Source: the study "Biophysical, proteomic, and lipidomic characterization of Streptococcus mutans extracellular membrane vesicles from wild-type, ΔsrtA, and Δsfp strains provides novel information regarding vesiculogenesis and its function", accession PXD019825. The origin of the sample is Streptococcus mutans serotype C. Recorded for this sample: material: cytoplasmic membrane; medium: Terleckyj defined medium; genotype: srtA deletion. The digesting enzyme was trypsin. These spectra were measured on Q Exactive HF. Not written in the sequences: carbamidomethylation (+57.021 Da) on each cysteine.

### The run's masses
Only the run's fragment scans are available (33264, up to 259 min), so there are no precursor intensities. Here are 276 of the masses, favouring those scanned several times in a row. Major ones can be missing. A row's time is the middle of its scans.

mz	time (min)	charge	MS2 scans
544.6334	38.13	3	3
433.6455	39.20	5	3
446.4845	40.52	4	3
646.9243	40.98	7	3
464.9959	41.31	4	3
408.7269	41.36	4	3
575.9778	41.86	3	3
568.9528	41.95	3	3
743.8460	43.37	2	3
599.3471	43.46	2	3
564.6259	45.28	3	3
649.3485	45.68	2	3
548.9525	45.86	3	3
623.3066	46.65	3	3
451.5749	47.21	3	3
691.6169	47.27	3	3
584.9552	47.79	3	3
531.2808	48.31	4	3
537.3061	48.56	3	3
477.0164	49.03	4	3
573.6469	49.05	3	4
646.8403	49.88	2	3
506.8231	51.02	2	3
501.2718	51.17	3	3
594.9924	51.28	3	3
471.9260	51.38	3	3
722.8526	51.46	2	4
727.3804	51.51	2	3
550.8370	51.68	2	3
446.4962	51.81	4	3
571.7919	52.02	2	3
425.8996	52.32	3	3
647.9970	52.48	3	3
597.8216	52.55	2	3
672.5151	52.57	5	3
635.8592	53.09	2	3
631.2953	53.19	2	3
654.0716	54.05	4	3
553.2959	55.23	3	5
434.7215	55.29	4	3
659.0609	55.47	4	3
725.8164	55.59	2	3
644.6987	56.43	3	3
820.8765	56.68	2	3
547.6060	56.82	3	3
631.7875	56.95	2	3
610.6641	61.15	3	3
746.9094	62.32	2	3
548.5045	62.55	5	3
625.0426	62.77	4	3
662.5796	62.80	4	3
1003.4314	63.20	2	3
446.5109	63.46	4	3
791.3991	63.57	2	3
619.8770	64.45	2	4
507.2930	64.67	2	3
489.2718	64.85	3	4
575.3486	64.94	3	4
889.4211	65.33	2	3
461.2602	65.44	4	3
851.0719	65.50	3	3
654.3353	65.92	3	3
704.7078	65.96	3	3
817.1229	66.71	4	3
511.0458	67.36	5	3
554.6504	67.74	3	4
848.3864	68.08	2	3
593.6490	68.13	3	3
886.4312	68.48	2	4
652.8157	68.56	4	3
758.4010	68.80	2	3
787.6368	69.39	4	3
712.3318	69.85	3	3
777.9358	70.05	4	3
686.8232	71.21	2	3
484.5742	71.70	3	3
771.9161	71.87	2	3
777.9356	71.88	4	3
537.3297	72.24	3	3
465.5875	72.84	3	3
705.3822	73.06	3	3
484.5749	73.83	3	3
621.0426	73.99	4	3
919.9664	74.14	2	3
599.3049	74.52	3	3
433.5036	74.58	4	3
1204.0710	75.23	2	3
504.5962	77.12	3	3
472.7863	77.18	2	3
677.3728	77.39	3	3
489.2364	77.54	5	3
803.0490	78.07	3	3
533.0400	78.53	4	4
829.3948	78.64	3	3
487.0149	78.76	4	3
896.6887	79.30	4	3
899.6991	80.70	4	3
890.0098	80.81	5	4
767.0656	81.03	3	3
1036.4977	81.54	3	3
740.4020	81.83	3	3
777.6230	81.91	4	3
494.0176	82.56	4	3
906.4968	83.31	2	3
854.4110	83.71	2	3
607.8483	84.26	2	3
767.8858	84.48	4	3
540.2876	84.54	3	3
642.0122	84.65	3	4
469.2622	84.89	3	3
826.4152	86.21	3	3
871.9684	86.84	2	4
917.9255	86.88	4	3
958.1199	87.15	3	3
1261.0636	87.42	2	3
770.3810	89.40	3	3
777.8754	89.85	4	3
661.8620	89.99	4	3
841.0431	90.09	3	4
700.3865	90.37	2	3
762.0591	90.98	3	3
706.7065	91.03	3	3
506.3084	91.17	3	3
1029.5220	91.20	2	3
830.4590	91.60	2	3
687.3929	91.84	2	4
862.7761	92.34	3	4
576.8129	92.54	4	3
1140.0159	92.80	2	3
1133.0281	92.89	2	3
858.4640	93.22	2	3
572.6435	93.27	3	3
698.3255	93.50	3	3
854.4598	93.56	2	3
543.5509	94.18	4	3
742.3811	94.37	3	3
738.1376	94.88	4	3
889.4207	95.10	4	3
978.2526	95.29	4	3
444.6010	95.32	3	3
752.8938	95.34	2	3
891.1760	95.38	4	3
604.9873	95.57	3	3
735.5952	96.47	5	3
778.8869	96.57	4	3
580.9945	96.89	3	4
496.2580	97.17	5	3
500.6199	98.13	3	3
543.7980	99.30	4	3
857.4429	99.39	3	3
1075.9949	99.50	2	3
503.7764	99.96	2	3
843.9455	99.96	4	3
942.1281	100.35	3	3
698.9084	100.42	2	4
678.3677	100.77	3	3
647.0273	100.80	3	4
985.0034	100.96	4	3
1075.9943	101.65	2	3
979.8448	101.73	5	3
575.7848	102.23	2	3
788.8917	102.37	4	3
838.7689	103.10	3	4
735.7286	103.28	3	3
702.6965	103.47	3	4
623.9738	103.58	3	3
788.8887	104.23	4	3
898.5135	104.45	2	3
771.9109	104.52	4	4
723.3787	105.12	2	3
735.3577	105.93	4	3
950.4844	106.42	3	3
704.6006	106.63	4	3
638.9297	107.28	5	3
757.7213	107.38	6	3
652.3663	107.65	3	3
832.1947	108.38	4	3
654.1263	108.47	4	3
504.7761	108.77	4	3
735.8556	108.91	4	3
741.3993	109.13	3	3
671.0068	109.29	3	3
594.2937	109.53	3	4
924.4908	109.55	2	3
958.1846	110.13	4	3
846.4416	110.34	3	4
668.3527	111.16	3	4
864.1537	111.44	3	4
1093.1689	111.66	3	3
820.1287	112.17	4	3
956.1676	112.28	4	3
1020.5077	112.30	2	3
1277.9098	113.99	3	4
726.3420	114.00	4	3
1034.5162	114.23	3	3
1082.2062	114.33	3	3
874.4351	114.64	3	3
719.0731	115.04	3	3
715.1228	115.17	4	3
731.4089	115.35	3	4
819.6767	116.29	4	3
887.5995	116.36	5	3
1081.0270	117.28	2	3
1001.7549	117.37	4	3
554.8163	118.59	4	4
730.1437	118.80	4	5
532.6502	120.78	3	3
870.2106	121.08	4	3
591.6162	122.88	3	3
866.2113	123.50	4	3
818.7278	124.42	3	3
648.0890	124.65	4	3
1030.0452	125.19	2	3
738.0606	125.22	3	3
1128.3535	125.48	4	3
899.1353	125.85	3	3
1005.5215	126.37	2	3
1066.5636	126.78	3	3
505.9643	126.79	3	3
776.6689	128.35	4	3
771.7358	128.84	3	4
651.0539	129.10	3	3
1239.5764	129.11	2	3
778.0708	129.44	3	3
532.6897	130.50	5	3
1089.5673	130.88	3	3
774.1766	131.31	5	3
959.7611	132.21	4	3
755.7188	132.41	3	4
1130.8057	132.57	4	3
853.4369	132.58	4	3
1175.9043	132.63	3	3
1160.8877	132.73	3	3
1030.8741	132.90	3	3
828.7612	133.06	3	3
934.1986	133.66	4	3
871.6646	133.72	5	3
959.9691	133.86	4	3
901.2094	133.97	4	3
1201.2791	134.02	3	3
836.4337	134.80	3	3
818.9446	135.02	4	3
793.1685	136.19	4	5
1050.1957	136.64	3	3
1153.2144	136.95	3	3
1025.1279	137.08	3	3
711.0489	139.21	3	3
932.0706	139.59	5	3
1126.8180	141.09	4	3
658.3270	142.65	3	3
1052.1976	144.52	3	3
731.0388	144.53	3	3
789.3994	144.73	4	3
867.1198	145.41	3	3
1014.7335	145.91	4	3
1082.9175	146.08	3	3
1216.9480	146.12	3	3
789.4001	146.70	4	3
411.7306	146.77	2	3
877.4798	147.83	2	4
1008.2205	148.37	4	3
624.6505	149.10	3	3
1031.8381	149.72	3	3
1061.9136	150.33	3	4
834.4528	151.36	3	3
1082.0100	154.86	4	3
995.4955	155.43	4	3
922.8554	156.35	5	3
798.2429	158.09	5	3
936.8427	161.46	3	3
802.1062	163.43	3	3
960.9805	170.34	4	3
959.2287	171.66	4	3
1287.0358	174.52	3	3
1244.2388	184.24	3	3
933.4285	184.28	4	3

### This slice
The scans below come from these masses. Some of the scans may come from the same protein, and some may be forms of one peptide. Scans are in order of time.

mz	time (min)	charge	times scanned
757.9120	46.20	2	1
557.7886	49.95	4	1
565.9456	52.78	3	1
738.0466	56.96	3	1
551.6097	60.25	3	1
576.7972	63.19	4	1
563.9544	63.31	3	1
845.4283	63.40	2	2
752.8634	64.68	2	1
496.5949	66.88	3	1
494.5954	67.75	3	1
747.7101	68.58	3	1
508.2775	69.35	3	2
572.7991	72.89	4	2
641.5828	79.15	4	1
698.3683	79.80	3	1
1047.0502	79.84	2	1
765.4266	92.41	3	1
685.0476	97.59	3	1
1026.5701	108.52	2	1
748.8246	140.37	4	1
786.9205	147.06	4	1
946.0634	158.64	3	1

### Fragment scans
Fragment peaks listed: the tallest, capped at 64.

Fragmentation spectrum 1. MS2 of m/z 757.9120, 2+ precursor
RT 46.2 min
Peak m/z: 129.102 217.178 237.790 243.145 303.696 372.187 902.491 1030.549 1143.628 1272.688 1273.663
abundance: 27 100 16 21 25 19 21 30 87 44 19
Candidate sequences:
  NKEIQETAEILAR (90%)
Ion assignments:
- 243.15: b2
- 372.19: b3
- 902.49: y8
- 1030.55: y9
- 1143.63: y10
- 1272.69: y11

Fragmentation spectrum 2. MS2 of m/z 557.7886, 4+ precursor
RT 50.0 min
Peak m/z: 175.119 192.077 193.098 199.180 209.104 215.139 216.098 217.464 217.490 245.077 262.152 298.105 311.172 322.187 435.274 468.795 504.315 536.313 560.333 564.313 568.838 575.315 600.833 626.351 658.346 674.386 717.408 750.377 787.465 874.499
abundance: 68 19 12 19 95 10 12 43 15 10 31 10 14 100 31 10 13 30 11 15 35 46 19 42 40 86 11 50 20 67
Candidate sequences:
  AHLIEEGYDEAM(ox)GVRPLRR (99%)
Ion assignments:
- 175.12: y1
- 209.10: b2
- 245.08: int. DE
- 322.19: b3
- 435.27: b4
- 504.32: y9-CH4SO++
- 536.31: y9++
- 564.31: b5
- 568.84: y10-CH4SO++
- 600.83: y10++
- 626.35: y11-CH4SO++
- 658.35: y11++
- 750.38: b7

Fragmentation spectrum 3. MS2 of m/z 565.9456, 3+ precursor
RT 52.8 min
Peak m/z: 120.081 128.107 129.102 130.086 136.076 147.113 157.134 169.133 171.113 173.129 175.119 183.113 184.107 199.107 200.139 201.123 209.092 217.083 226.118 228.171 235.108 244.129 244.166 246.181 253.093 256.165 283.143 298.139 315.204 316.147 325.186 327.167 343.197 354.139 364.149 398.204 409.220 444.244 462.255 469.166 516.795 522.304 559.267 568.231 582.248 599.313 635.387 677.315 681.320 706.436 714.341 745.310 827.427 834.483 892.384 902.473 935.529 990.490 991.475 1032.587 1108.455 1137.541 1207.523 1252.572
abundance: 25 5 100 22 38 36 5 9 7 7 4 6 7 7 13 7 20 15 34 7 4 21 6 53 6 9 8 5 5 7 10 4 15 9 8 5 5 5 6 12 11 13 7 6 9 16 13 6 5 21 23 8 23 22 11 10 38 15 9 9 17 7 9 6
Candidate sequences:
  DKVTDFYLDHTDVK (99%)
Ion assignments:
- 120.08: immonium F
- 129.10: y1-H2O
- 130.09: y1-NH3
- 136.08: immonium Y
- 147.11: y1
- 173.13: int. VT-CO
- 183.11: int. VT-H2O
- 201.12: int. VT
- 217.08: int. TD
- 226.12: b2-H2O
- 228.17: y2-H2O
- 244.13: b2
- 246.18: y2
- 253.09: int. DH
- 298.14: int. VTD-H2O
- 315.20: a3
- 316.15: int. VTD
- 325.19: b3-H2O
- 343.20: b3
- 354.14: int. DHT
- 364.15: int. TDF
- 444.24: b4
- 462.26: y4
- 469.17: int. DHTD
- 559.27: b5
- 599.31: y5
- 677.32: y11++
- 714.34: y6
- 827.43: y7
- 990.49: y8
- 1252.57: y10

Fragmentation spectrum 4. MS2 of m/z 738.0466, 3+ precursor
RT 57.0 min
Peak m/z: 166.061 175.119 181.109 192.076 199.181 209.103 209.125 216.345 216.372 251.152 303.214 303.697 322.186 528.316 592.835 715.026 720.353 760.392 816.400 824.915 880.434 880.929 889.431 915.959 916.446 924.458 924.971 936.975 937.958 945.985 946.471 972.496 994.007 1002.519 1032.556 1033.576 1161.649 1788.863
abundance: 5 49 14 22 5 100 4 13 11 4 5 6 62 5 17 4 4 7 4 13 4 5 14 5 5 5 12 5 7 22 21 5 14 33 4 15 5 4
Relative to scan 2, the neutral mass is about 16.01 Da lighter. Shared peaks include scan 2's b2, b3 and y1. Shifted by that mass, divided by the ion's charge: scan 2's y9++ to 528.32, y10++ to 592.84.
Candidate sequences:
  AHLIEEGYDEAMGVRPLRR (90%)
Ion assignments:
- 175.12: y1
- 181.11: a2
- 209.10: b2
- 251.15: int. HL
- 322.19: b3
- 528.32: y9++
- 592.84: y10++
- 760.39: y13++
- 816.40: y14-NH3++
- 824.92: y14++
- 880.43: y15-H2O++
- 880.93: y15-NH3++
- 889.43: y15++
- 936.98: y16-H2O++
- 945.99: y16++
- 994.01: y17-NH3++
- 1002.52: y17++

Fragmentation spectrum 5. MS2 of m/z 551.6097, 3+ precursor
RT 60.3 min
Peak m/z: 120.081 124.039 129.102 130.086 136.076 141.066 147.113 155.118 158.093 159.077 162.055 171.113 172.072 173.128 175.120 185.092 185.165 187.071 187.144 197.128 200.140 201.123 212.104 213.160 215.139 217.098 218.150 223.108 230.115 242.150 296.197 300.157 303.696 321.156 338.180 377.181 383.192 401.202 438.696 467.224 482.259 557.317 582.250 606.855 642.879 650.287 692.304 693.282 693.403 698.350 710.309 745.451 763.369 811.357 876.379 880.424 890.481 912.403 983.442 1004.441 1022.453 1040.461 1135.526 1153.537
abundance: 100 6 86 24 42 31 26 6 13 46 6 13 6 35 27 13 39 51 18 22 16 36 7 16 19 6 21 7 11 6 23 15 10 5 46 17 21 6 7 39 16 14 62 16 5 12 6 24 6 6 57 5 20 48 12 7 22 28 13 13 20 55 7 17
Candidate sequences:
  GELTVIGATTQDEYR (99%)
Ion assignments:
- 136.08: immonium Y
- 158.09: y1-NH3
- 159.08: a2
- 171.11: int. IG
- 173.13: int. TV-CO
- 175.12: y1
- 185.17: int. VI-CO
- 187.07: b2
- 187.14: int. LT-CO
- 197.13: int. LT-H2O
- 201.12: int. TV
- 212.10: int. TQ-H2O
- 213.16: int. VI
- 215.14: int. LT
- 230.12: int. TQ
- 242.15: int. IGA
- 300.16: b3
- 321.16: y2-NH3
- 338.18: y2
- 383.19: b4-H2O
- 401.20: b4
- 467.22: y3
- 482.26: b5-H2O
- 582.25: y4
- 692.30: y5-H2O
- 693.28: y5-NH3
- 710.31: y5
- 811.36: y6
- 912.40: y7
- 983.44: y8
- 1022.45: y9-H2O
- 1040.46: y9
- 1135.53: y10-H2O
- 1153.54: y10

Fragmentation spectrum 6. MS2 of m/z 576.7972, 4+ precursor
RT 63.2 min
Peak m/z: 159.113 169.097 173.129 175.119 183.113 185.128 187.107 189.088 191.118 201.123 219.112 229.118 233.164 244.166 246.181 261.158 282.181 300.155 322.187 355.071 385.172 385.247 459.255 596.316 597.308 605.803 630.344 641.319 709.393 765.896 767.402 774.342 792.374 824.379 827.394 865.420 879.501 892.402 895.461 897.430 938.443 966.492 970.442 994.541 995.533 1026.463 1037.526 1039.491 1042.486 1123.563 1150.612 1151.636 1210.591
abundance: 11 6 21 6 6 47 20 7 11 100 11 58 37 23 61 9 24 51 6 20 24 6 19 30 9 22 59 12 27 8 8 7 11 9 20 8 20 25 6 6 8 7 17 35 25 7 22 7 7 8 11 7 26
Candidate sequences:
  AIDLVDM(ox)TAAHLAAQHPATDVK (90%)
Ion assignments:
- 185.13: b2
- 246.18: y2
- 300.16: b3
- 322.19: int. AHL
- 385.17: int. PATD
- 630.34: y6
- 765.90: y15++
- 767.40: y7
- 895.46: y8
- 966.49: y9
- 1037.53: y10
- 1150.61: y11
Likely co-fragmented peptide: VSIFASEDGIIHTNPK (3+), giving b2 187.11, y2 244.17, y4 459.26, y5 596.32, y6 709.39, y8 879.50, y10 1123.56

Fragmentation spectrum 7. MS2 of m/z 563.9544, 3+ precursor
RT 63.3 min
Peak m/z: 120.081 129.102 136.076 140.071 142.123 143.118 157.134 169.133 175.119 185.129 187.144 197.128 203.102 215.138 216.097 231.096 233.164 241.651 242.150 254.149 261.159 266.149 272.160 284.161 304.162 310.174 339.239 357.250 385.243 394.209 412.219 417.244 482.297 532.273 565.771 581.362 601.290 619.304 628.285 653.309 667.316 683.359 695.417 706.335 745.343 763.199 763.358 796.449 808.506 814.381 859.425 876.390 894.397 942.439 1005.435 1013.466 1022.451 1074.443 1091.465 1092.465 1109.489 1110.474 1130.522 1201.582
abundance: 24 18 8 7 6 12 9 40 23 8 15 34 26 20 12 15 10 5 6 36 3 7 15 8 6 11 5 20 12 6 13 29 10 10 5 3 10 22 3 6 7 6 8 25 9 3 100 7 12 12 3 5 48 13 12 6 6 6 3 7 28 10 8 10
Candidate sequences:
  LTGIPVSQMGSSDIER (99%)
Ion assignments:
- 175.12: y1
- 187.14: a2
- 197.13: b2-H2O
- 215.14: b2
- 216.10: int. SQ
- 254.15: b3-H2O
- 266.15: int. PVS-H2O
- 272.16: b3
- 284.16: int. PVS
- 304.16: y2
- 357.25: a4
- 385.24: b4
- 412.22: int. PVSQ
- 417.24: y3
- 482.30: b5
- 532.27: y4
- 581.36: b6
- 601.29: y5-H2O
- 619.30: y5
- 653.31: y12++
- 706.34: y6
- 745.34: y7-H2O
- 763.36: y7
- 796.45: b8
- 876.39: y8-H2O
- 894.40: y8
- 1005.44: y9-NH3
- 1022.45: y9
- 1092.47: y10-NH3
- 1109.49: y10

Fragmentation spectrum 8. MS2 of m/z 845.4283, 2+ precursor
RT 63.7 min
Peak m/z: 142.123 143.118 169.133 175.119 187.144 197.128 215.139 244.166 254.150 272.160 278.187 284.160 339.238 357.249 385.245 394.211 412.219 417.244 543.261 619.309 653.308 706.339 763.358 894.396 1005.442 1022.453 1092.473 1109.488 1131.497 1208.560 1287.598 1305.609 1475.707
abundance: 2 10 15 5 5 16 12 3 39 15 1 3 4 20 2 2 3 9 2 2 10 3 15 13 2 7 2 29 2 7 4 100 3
Same neutral mass as scan 7, in a different charge state and at about the same time. Shared peaks include scan 7's y3, y5, y6, y7, y8, y9, y10 and y12++.
Candidate sequences:
  LTGIPVSQMGSSDIER (99%)
Ion assignments:
- 175.12: y1
- 187.14: a2
- 197.13: b2-H2O
- 215.14: b2
- 244.17: a3
- 254.15: b3-H2O
- 272.16: b3
- 284.16: int. PVS
- 357.25: a4
- 385.25: b4
- 412.22: int. PVSQ
- 417.24: y3
- 543.26: int. PVSQM
- 619.31: y5
- 653.31: y12++
- 706.34: y6
- 763.36: y7
- 894.40: y8
- 1022.45: y9
- 1092.47: y10-NH3
- 1109.49: y10
- 1208.56: y11
- 1287.60: y12-H2O
- 1305.61: y12
- 1475.71: y14

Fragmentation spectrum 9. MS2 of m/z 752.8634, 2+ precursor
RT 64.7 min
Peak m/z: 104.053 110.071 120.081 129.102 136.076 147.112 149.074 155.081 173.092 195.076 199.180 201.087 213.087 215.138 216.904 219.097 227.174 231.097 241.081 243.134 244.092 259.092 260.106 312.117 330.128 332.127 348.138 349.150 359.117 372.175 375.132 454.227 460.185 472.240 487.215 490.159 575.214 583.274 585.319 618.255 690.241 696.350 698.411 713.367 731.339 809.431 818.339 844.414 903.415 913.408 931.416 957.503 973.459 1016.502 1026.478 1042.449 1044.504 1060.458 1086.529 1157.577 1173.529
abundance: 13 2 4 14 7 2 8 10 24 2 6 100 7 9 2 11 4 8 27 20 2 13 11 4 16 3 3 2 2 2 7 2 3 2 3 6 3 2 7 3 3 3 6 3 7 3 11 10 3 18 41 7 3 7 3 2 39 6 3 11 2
Candidate sequences:
  AEMQDDKLIIEEA (99%)
Ion assignments:
- 104.05: immonium M
- 173.09: a2
- 199.18: int. LI-CO
- 201.09: b2
- 215.14: int. IE-CO
- 219.10: y2
- 227.17: int. LI
- 231.10: int. EE-CO
- 241.08: int. EE-H2O
- 243.13: int. IE
- 244.09: int. QD
- 259.09: int. EE
- 260.11: int. MQ
- 330.13: y3-H2O
- 332.13: b3
- 348.14: y3
- 359.12: int. QDD
- 372.18: int. IEE
- 375.13: int. MQD
- 460.19: b4
- 472.24: int. DDKL
- 487.22: int. QDDK
- 490.16: int. MQDD
- 575.21: b5
- 690.24: b6
- 818.34: b7
- 913.41: b8-H2O
- 931.42: b8
- 1016.50: a9
- 1026.48: b9-H2O
- 1044.50: b9
- 1157.58: b10

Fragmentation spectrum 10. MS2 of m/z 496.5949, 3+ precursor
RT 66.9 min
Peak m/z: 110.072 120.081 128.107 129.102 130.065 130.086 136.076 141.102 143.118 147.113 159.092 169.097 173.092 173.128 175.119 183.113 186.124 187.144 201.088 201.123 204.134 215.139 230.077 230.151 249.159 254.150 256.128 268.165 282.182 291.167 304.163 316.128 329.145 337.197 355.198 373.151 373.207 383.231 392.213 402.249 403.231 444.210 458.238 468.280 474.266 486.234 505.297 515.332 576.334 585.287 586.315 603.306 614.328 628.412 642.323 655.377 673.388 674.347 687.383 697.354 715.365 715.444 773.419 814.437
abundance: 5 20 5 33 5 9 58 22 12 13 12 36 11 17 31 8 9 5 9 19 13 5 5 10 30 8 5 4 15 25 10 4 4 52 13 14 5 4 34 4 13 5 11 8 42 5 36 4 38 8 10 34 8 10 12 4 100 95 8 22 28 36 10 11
Candidate sequences:
  VTATINDVAEAVER (99%)
Ion assignments:
- 173.13: a2
- 175.12: y1
- 183.11: b2-H2O
- 201.12: b2
- 254.15: b3-H2O
- 304.16: y2
- 329.15: int. NDV
- 355.20: b4-H2O
- 373.21: b4
- 403.23: y3
- 444.21: int. TIND
- 468.28: b5-H2O
- 474.27: y4
- 603.31: y5
- 674.35: y6
- 697.35: b7-H2O
- 715.37: b7
- 773.42: y7
- 814.44: b8

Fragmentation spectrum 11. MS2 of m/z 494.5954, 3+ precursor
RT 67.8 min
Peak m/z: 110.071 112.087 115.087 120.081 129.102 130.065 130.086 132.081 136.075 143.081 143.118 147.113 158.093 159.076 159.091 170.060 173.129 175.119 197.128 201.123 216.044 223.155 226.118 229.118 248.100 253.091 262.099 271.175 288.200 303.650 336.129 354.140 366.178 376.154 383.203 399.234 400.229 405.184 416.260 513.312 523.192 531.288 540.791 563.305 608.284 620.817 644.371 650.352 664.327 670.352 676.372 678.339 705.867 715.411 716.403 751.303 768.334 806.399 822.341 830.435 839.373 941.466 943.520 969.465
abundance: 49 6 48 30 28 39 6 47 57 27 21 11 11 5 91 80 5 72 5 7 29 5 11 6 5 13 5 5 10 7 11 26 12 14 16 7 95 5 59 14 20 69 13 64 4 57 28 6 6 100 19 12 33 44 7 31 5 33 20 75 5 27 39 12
Candidate sequences:
  AAVDLSVQYIPQR and a sodium ion in place of a proton (+21.982 Da), position not fixed by the fragments (90%)
Ion assignments:
- 112.09: immonium R-NH3
- 115.09: a2
- 136.08: immonium Y
- 143.08: b2
- 158.09: y1-NH3
- 175.12: y1
- 383.20: y3-NH3
- 400.23: y3
- 513.31: y4
- 620.82: y10++
- 670.35: y11++
- 676.37: y5
- 678.34: b7
- 705.87: y12++
- 806.40: b8
- 941.47: a9
- 969.47: b9

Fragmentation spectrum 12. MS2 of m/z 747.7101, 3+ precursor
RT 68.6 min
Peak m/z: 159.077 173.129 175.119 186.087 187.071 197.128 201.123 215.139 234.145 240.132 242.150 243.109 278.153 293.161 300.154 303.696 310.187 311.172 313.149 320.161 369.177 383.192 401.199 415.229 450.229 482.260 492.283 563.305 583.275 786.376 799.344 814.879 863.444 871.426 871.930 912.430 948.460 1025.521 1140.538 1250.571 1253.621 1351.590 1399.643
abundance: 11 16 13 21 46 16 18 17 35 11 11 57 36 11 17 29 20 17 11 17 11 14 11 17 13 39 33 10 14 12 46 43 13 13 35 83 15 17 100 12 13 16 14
Compared with scan 5, the neutral mass is about 588.30 Da heavier. Recurring here: that scan's b2, b3 and b4. Shifted by that mass: that scan's y6 to 1399.64 (y11 here).
Candidate sequences:
  GELTVIGATTQDEYRN(deam)TIMK (70%)
  GELTVIGATTQ(deam)DEYRNTIMK (15%)
Ion assignments for the first candidate:
- 159.08: a2
- 187.07: b2
- 242.15: int. IGA
- 278.15: y2
- 300.15: b3
- 383.19: b4-H2O
- 401.20: b4
- 482.26: b5-H2O
- 492.28: y4
- 786.38: y13++
- 814.88: y14++
- 871.43: y15++
- 912.43: y16-NH3++
- 1399.64: y11

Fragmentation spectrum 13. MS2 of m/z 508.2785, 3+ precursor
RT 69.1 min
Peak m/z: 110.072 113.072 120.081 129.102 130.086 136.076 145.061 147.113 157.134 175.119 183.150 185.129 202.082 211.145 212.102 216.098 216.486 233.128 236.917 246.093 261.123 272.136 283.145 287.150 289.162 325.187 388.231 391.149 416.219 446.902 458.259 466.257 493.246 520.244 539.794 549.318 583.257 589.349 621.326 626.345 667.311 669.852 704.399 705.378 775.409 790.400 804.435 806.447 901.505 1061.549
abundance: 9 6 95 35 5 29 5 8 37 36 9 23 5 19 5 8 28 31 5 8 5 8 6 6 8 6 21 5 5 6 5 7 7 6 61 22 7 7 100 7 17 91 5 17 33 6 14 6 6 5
Candidate sequences:
  IAPYFRPEFLNR (99%)
Ion assignments:
- 120.08: immonium F
- 136.08: immonium Y
- 157.13: a2
- 175.12: y1
- 185.13: b2
- 233.13: int. PY-CO
- 261.12: int. PY
- 272.14: y2-NH3
- 289.16: y2
- 446.90: y10+++
- 466.26: y7++
- 539.79: y8++
- 549.32: y4
- 621.33: y9++
- 669.85: y10++
- 705.38: y11++
- 775.41: y6
- 1061.55: y8-NH3

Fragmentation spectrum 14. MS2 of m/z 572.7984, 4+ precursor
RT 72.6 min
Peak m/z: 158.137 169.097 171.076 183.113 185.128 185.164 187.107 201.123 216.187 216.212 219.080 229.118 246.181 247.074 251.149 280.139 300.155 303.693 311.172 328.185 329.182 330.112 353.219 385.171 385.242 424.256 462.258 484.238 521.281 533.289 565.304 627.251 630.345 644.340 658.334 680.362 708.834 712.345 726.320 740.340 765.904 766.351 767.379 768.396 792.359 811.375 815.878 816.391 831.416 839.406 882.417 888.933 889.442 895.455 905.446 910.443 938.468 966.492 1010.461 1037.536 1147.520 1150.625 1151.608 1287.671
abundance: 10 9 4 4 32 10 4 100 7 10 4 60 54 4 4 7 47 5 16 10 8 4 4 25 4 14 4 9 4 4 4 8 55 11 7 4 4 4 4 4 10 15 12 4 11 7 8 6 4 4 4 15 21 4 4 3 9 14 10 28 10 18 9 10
Compared with scan 6, this peptide measures about 16.00 Da lighter. Shared peaks include that scan's b3, y2, y6, y8, y9, y10, y11 and y15++.
Candidate sequences:
  AIDLVDMTAAHLAAQHPATDVK (99%)
Ion assignments:
- 185.13: b2
- 246.18: y2
- 280.14: int. AAH
- 300.16: b3
- 328.19: int. DLV
- 385.17: int. PATD
- 462.26: y4
- 484.24: int. PATDV
- 533.29: y5
- 630.35: y6
- 644.34: y12++
- 765.90: y15++
- 831.42: y16++
- 888.93: y17++
- 889.44: y17++ isotope
- 895.46: y8
- 905.45: b18-NH3++
- 938.47: y18++
- 966.49: y9
- 1037.54: y10
- 1150.63: y11
- 1287.67: y12

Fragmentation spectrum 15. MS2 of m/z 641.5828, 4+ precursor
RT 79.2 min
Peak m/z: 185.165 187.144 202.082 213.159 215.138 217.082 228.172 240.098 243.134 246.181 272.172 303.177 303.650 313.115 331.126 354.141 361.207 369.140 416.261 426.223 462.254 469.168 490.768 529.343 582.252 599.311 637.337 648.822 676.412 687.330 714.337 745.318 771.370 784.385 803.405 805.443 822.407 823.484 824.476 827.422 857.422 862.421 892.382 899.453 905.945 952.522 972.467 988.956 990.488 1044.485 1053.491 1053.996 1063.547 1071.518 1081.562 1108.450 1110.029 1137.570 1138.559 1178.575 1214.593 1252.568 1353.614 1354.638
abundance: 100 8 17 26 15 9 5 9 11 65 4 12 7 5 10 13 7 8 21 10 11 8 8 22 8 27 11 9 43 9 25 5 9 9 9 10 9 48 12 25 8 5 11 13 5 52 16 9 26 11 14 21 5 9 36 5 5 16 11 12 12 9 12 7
Relative to scan 3, the neutral mass is about 867.49 Da heavier. Recurring here: that scan's y2, y4, y6, y7, y8 and y10.
Candidate sequences:
  VIEQEIRDKVTDFYLDHTDVK (99%)
Ion assignments:
- 185.17: a2
- 213.16: b2
- 228.17: y2-H2O
- 246.18: y2
- 354.14: int. DHT
- 361.21: y3
- 462.25: y4
- 469.17: int. DHTD
- 714.34: y6
- 784.39: y19+++
- 827.42: y7
- 972.47: y8-H2O
- 990.49: y8
- 1252.57: y10
- 1353.61: y11

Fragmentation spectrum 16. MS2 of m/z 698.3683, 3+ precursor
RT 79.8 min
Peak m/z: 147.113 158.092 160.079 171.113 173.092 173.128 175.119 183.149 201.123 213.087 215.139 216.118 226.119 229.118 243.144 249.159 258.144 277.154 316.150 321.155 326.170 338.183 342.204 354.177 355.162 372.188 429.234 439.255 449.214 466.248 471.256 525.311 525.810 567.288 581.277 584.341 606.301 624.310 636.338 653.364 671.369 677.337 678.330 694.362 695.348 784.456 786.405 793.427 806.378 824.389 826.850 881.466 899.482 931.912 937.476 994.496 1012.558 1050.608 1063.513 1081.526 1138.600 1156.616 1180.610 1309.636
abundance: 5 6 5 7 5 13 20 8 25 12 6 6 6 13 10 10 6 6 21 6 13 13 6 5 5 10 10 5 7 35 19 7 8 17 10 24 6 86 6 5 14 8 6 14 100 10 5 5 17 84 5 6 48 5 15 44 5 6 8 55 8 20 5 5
Candidate sequences:
  NKEVISIDISGLEAGTQYR (99%)
Ion assignments:
- 158.09: y1-NH3
- 171.11: int. GL
- 173.13: int. IS-CO
- 175.12: y1
- 201.12: int. IS
- 226.12: b2-NH3
- 229.12: int. EV
- 243.14: b2
- 258.14: int. KE
- 316.15: int. SID
- 321.16: y2-NH3
- 338.18: y2
- 342.20: int. EVI
- 354.18: b3-H2O
- 355.16: b3-NH3
- 372.19: b3
- 429.23: int. EVIS
- 449.21: y3-NH3
- 471.26: b4
- 567.29: y4
- 584.34: b5
- 606.30: y5-H2O
- 624.31: y5
- 653.36: b6-H2O
- 671.37: b6
- 677.34: y6-H2O
- 695.35: y6
- 784.46: b7
- 806.38: y7-H2O
- 824.39: y7
- 881.47: b8-H2O
- 899.48: b8
- 937.48: y8
- 994.50: y9
- 1012.56: b9
- 1063.51: y10-H2O
- 1081.53: y10
- 1138.60: b11-H2O
- 1156.62: b11
- 1309.64: y12
Likely co-fragmented peptide: ALHDNFSIKEGLM(ox)TTIHAYTGDQMVLDGPHR (5+), giving y4 466.25, y5 581.28, y6 694.36, y7 793.43

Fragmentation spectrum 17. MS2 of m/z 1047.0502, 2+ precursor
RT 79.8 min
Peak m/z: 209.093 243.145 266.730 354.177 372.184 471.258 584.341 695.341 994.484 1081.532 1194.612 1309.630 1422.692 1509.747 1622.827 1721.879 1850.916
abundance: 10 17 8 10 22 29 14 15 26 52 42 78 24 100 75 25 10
Same neutral mass as scan 16, at another charge and at about the same time. The peaks in common include that scan's b2, b3, b4, b5, y6, y9, y10 and y12.
Candidate sequences:
  NKEVISIDISGLEAGTQYR (99%)
Ion assignments:
- 243.15: b2
- 354.18: b3-H2O
- 372.18: b3
- 471.26: b4
- 584.34: b5
- 695.34: y6
- 994.48: y9
- 1081.53: y10
- 1194.61: y11
- 1309.63: y12
- 1422.69: y13
- 1509.75: y14
- 1622.83: y15
- 1721.88: y16
- 1850.92: y17

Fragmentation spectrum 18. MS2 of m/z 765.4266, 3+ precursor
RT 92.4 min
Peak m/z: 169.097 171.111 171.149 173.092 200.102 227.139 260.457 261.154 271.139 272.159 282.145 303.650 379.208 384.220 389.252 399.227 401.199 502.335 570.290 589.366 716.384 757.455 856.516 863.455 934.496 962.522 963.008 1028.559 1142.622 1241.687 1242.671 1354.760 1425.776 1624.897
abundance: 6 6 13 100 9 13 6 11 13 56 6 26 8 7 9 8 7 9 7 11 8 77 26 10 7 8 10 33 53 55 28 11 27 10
Candidate sequences:
  TAVVEGLAQAIVNGDVPASIKNK (99%)
Ion assignments:
- 169.10: int. PA
- 171.11: int. AV
- 173.09: b2
- 200.10: int. AQ
- 261.15: y2
- 271.14: int. AQA
- 272.16: b3
- 384.22: int. LAQA
- 389.25: y3
- 502.34: y4
- 589.37: y5
- 757.46: y7
- 856.52: y8
- 962.52: y19++
- 1028.56: y10
- 1142.62: y11
- 1241.69: y12
- 1354.76: y13
- 1624.90: y16

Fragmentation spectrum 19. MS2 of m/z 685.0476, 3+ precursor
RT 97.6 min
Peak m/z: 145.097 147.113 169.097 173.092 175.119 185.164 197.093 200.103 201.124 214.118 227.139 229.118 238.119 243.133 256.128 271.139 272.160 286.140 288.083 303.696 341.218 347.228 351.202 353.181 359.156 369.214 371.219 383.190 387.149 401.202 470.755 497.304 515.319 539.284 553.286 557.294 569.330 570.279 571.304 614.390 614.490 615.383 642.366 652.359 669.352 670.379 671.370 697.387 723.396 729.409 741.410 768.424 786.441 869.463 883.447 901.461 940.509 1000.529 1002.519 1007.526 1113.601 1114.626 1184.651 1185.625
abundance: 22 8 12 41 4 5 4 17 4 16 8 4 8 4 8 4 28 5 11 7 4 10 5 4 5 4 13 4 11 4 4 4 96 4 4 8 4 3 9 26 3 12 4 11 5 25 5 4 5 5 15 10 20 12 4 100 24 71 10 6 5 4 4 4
Compared with scan 18, this peptide measures about 241.14 Da lighter. The peaks in common include scan 18's b2 and b3. Shifted by that mass: scan 18's y12 to 1000.53 (y10 here), y13 to 1113.60 (y11 here).
Candidate sequences:
  TAVVEGLAQAIVN(deam)GDVPASIK (98%)
Ion assignments:
- 145.10: a2
- 147.11: y1
- 169.10: int. PA
- 173.09: b2
- 200.10: int. AQ
- 201.12: y4-NH3++
- 229.12: int. VE
- 238.12: int. PAS-H2O
- 256.13: int. PAS
- 271.14: int. AQA
- 272.16: b3
- 286.14: int. VEG
- 288.08: int. N(deam)GD
- 347.23: y3
- 369.21: int. PASI
- 383.19: int. DVPA
- 387.15: int. VN(deam)GD
- 497.30: y5-H2O
- 515.32: y5
- 539.28: b6-H2O
- 557.29: b6
- 614.39: y6
- 652.36: b7-H2O
- 670.38: b7
- 723.40: b8-H2O
- 729.41: y7
- 741.41: b8
- 768.42: y8-H2O
- 786.44: y8
- 869.46: b9
- 883.45: y9-H2O
- 901.46: y9
- 940.51: b10
- 1000.53: y10
- 1113.60: y11
- 1184.65: y12

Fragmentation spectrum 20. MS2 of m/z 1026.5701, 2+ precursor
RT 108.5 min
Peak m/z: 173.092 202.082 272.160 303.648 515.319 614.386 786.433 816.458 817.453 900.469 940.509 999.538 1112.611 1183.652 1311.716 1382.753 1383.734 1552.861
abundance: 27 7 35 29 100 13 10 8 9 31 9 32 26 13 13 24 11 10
Relative to scan 19, the neutral mass is about 1.00 Da lighter. Recurring here: that scan's b2, b3, b10, y5, y6 and y8. Shifted by that mass: scan 19's y9 to 900.47, y10 to 999.54, y11 to 1112.61, y12 to 1183.65.
Candidate sequences:
  TAVVEGLAQAIVNGDVPASIK (99%)
Ion assignments:
- 173.09: b2
- 272.16: b3
- 515.32: y5
- 614.39: y6
- 786.43: y8
- 900.47: y9
- 940.51: b10
- 999.54: y10
- 1112.61: y11
- 1183.65: y12
- 1311.72: y13
- 1382.75: y14
- 1552.86: y16

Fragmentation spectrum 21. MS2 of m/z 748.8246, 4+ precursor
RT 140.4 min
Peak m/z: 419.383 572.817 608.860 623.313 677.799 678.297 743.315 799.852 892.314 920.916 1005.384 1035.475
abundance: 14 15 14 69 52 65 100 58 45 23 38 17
Candidate sequences:
  DPFGNMDDIFNQLMGNMGGYNSENRR (60%)
  another sequence or form (40%)
Ion assignments:
- 677.80: y12++
- 678.30: y12++ isotope
- 743.32: y13++
- 799.85: y14++
- 892.31: b8
- 920.92: y16++
- 1005.38: b9
- 1035.48: y9-NH3

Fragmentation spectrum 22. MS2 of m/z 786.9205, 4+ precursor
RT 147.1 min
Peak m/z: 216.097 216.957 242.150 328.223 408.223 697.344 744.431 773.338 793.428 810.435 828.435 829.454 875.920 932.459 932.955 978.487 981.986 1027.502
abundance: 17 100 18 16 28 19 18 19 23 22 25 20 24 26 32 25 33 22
Candidate sequences:
  ADSQVITLLLQVLDDGRLTDGQGNTINFK (90%)
Ion assignments:
- 216.10: int. SQ
- 242.15: int. LQ
- 328.22: int. ITL
- 408.22: y3
- 697.34: b7-H2O
- 793.43: y7
- 810.44: b8-H2O
- 828.44: b8
- 875.92: y16++
- 932.46: y17++
- 932.96: y17++ isotope
- 978.49: y9
- 981.99: y18++

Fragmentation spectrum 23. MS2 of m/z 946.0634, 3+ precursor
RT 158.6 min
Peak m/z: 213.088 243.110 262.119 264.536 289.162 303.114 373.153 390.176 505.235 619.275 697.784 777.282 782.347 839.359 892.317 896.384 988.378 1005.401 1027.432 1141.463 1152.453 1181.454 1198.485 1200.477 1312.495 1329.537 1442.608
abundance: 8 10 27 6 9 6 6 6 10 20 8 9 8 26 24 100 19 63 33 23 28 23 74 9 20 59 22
Candidate sequences:
  DPFGNMDDIFNQLMGNMGGYNSENR (99%)
Ion assignments:
- 213.09: b2
- 243.11: int. NQ
- 262.12: int. FN
- 289.16: y2
- 303.11: int. GNM
- 390.18: int. FNQ
- 505.24: y4
- 619.28: y5
- 777.28: b7
- 782.35: y6
- 839.36: y7
- 892.32: b8
- 896.38: y8
- 988.38: b9-NH3
- 1005.40: b9
- 1027.43: y9
- 1141.46: y10
- 1152.45: b10
- 1181.45: y11-NH3
- 1198.49: y11
- 1312.50: y12-NH3
- 1329.54: y12
- 1442.61: y13

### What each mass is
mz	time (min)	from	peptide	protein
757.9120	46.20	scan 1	NKEIQETAEILAR	clp
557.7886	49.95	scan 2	AHLIEEGYDEAM(ox)GVRPLRR	clp
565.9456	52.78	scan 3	DKVTDFYLDHTDVK	clp
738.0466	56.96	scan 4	AHLIEEGYDEAMGVRPLRR	clp
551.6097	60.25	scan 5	GELTVIGATTQDEYR	clp
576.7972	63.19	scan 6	AIDLVDM(ox)TAAHLAAQHPATDVK	clp
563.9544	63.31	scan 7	LTGIPVSQMGSSDIER	clp
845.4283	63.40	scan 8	LTGIPVSQMGSSDIER	clp
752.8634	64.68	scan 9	AEMQDDKLIIEEA	clp
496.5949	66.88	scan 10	VTATINDVAEAVER	clp
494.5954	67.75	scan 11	AAVDLSVQYIPQR with a sodium ion in place of a proton (+21.982 Da) (unlocalised)	clp
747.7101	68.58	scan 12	GELTVIGATTQDEYRN(deam)TIMK (site uncertain)	clp
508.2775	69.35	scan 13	IAPYFRPEFLNR	clp
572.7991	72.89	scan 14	AIDLVDMTAAHLAAQHPATDVK	clp
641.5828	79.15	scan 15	VIEQEIRDKVTDFYLDHTDVK	clp
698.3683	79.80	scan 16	NKEVISIDISGLEAGTQYR	clp
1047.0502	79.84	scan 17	NKEVISIDISGLEAGTQYR	clp
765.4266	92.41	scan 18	TAVVEGLAQAIVNGDVPASIKNK	clp
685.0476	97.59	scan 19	TAVVEGLAQAIVN(deam)GDVPASIK	clp
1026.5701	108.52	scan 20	TAVVEGLAQAIVNGDVPASIK	clp
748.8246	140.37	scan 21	DPFGNMDDIFNQLMGNMGGYNSENRR (uncertain)	clp, if the peptide is right
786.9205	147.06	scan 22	ADSQVITLLLQVLDDGRLTDGQGNTINFK	clp
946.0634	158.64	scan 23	DPFGNMDDIFNQLMGNMGGYNSENR	clp

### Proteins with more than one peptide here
- Scans 1, 2, 3, 4, 5, 6, 7, 8, 9, 10, 11, 12, 13, 14, 15, 16, 17, 18, 19, 20, 22 and 23: 17 peptides of Clp-like ATP-dependent protease, ATP-binding subunit (clp, Q8DUH3). These scans cover residues 8-32, 100-112, 129-168, 224-243, 290-302, 308-329, 377-406, 531-559, 590-601, 646-685 and 689-701 of its 701 residues. Scan 21 may belong here too.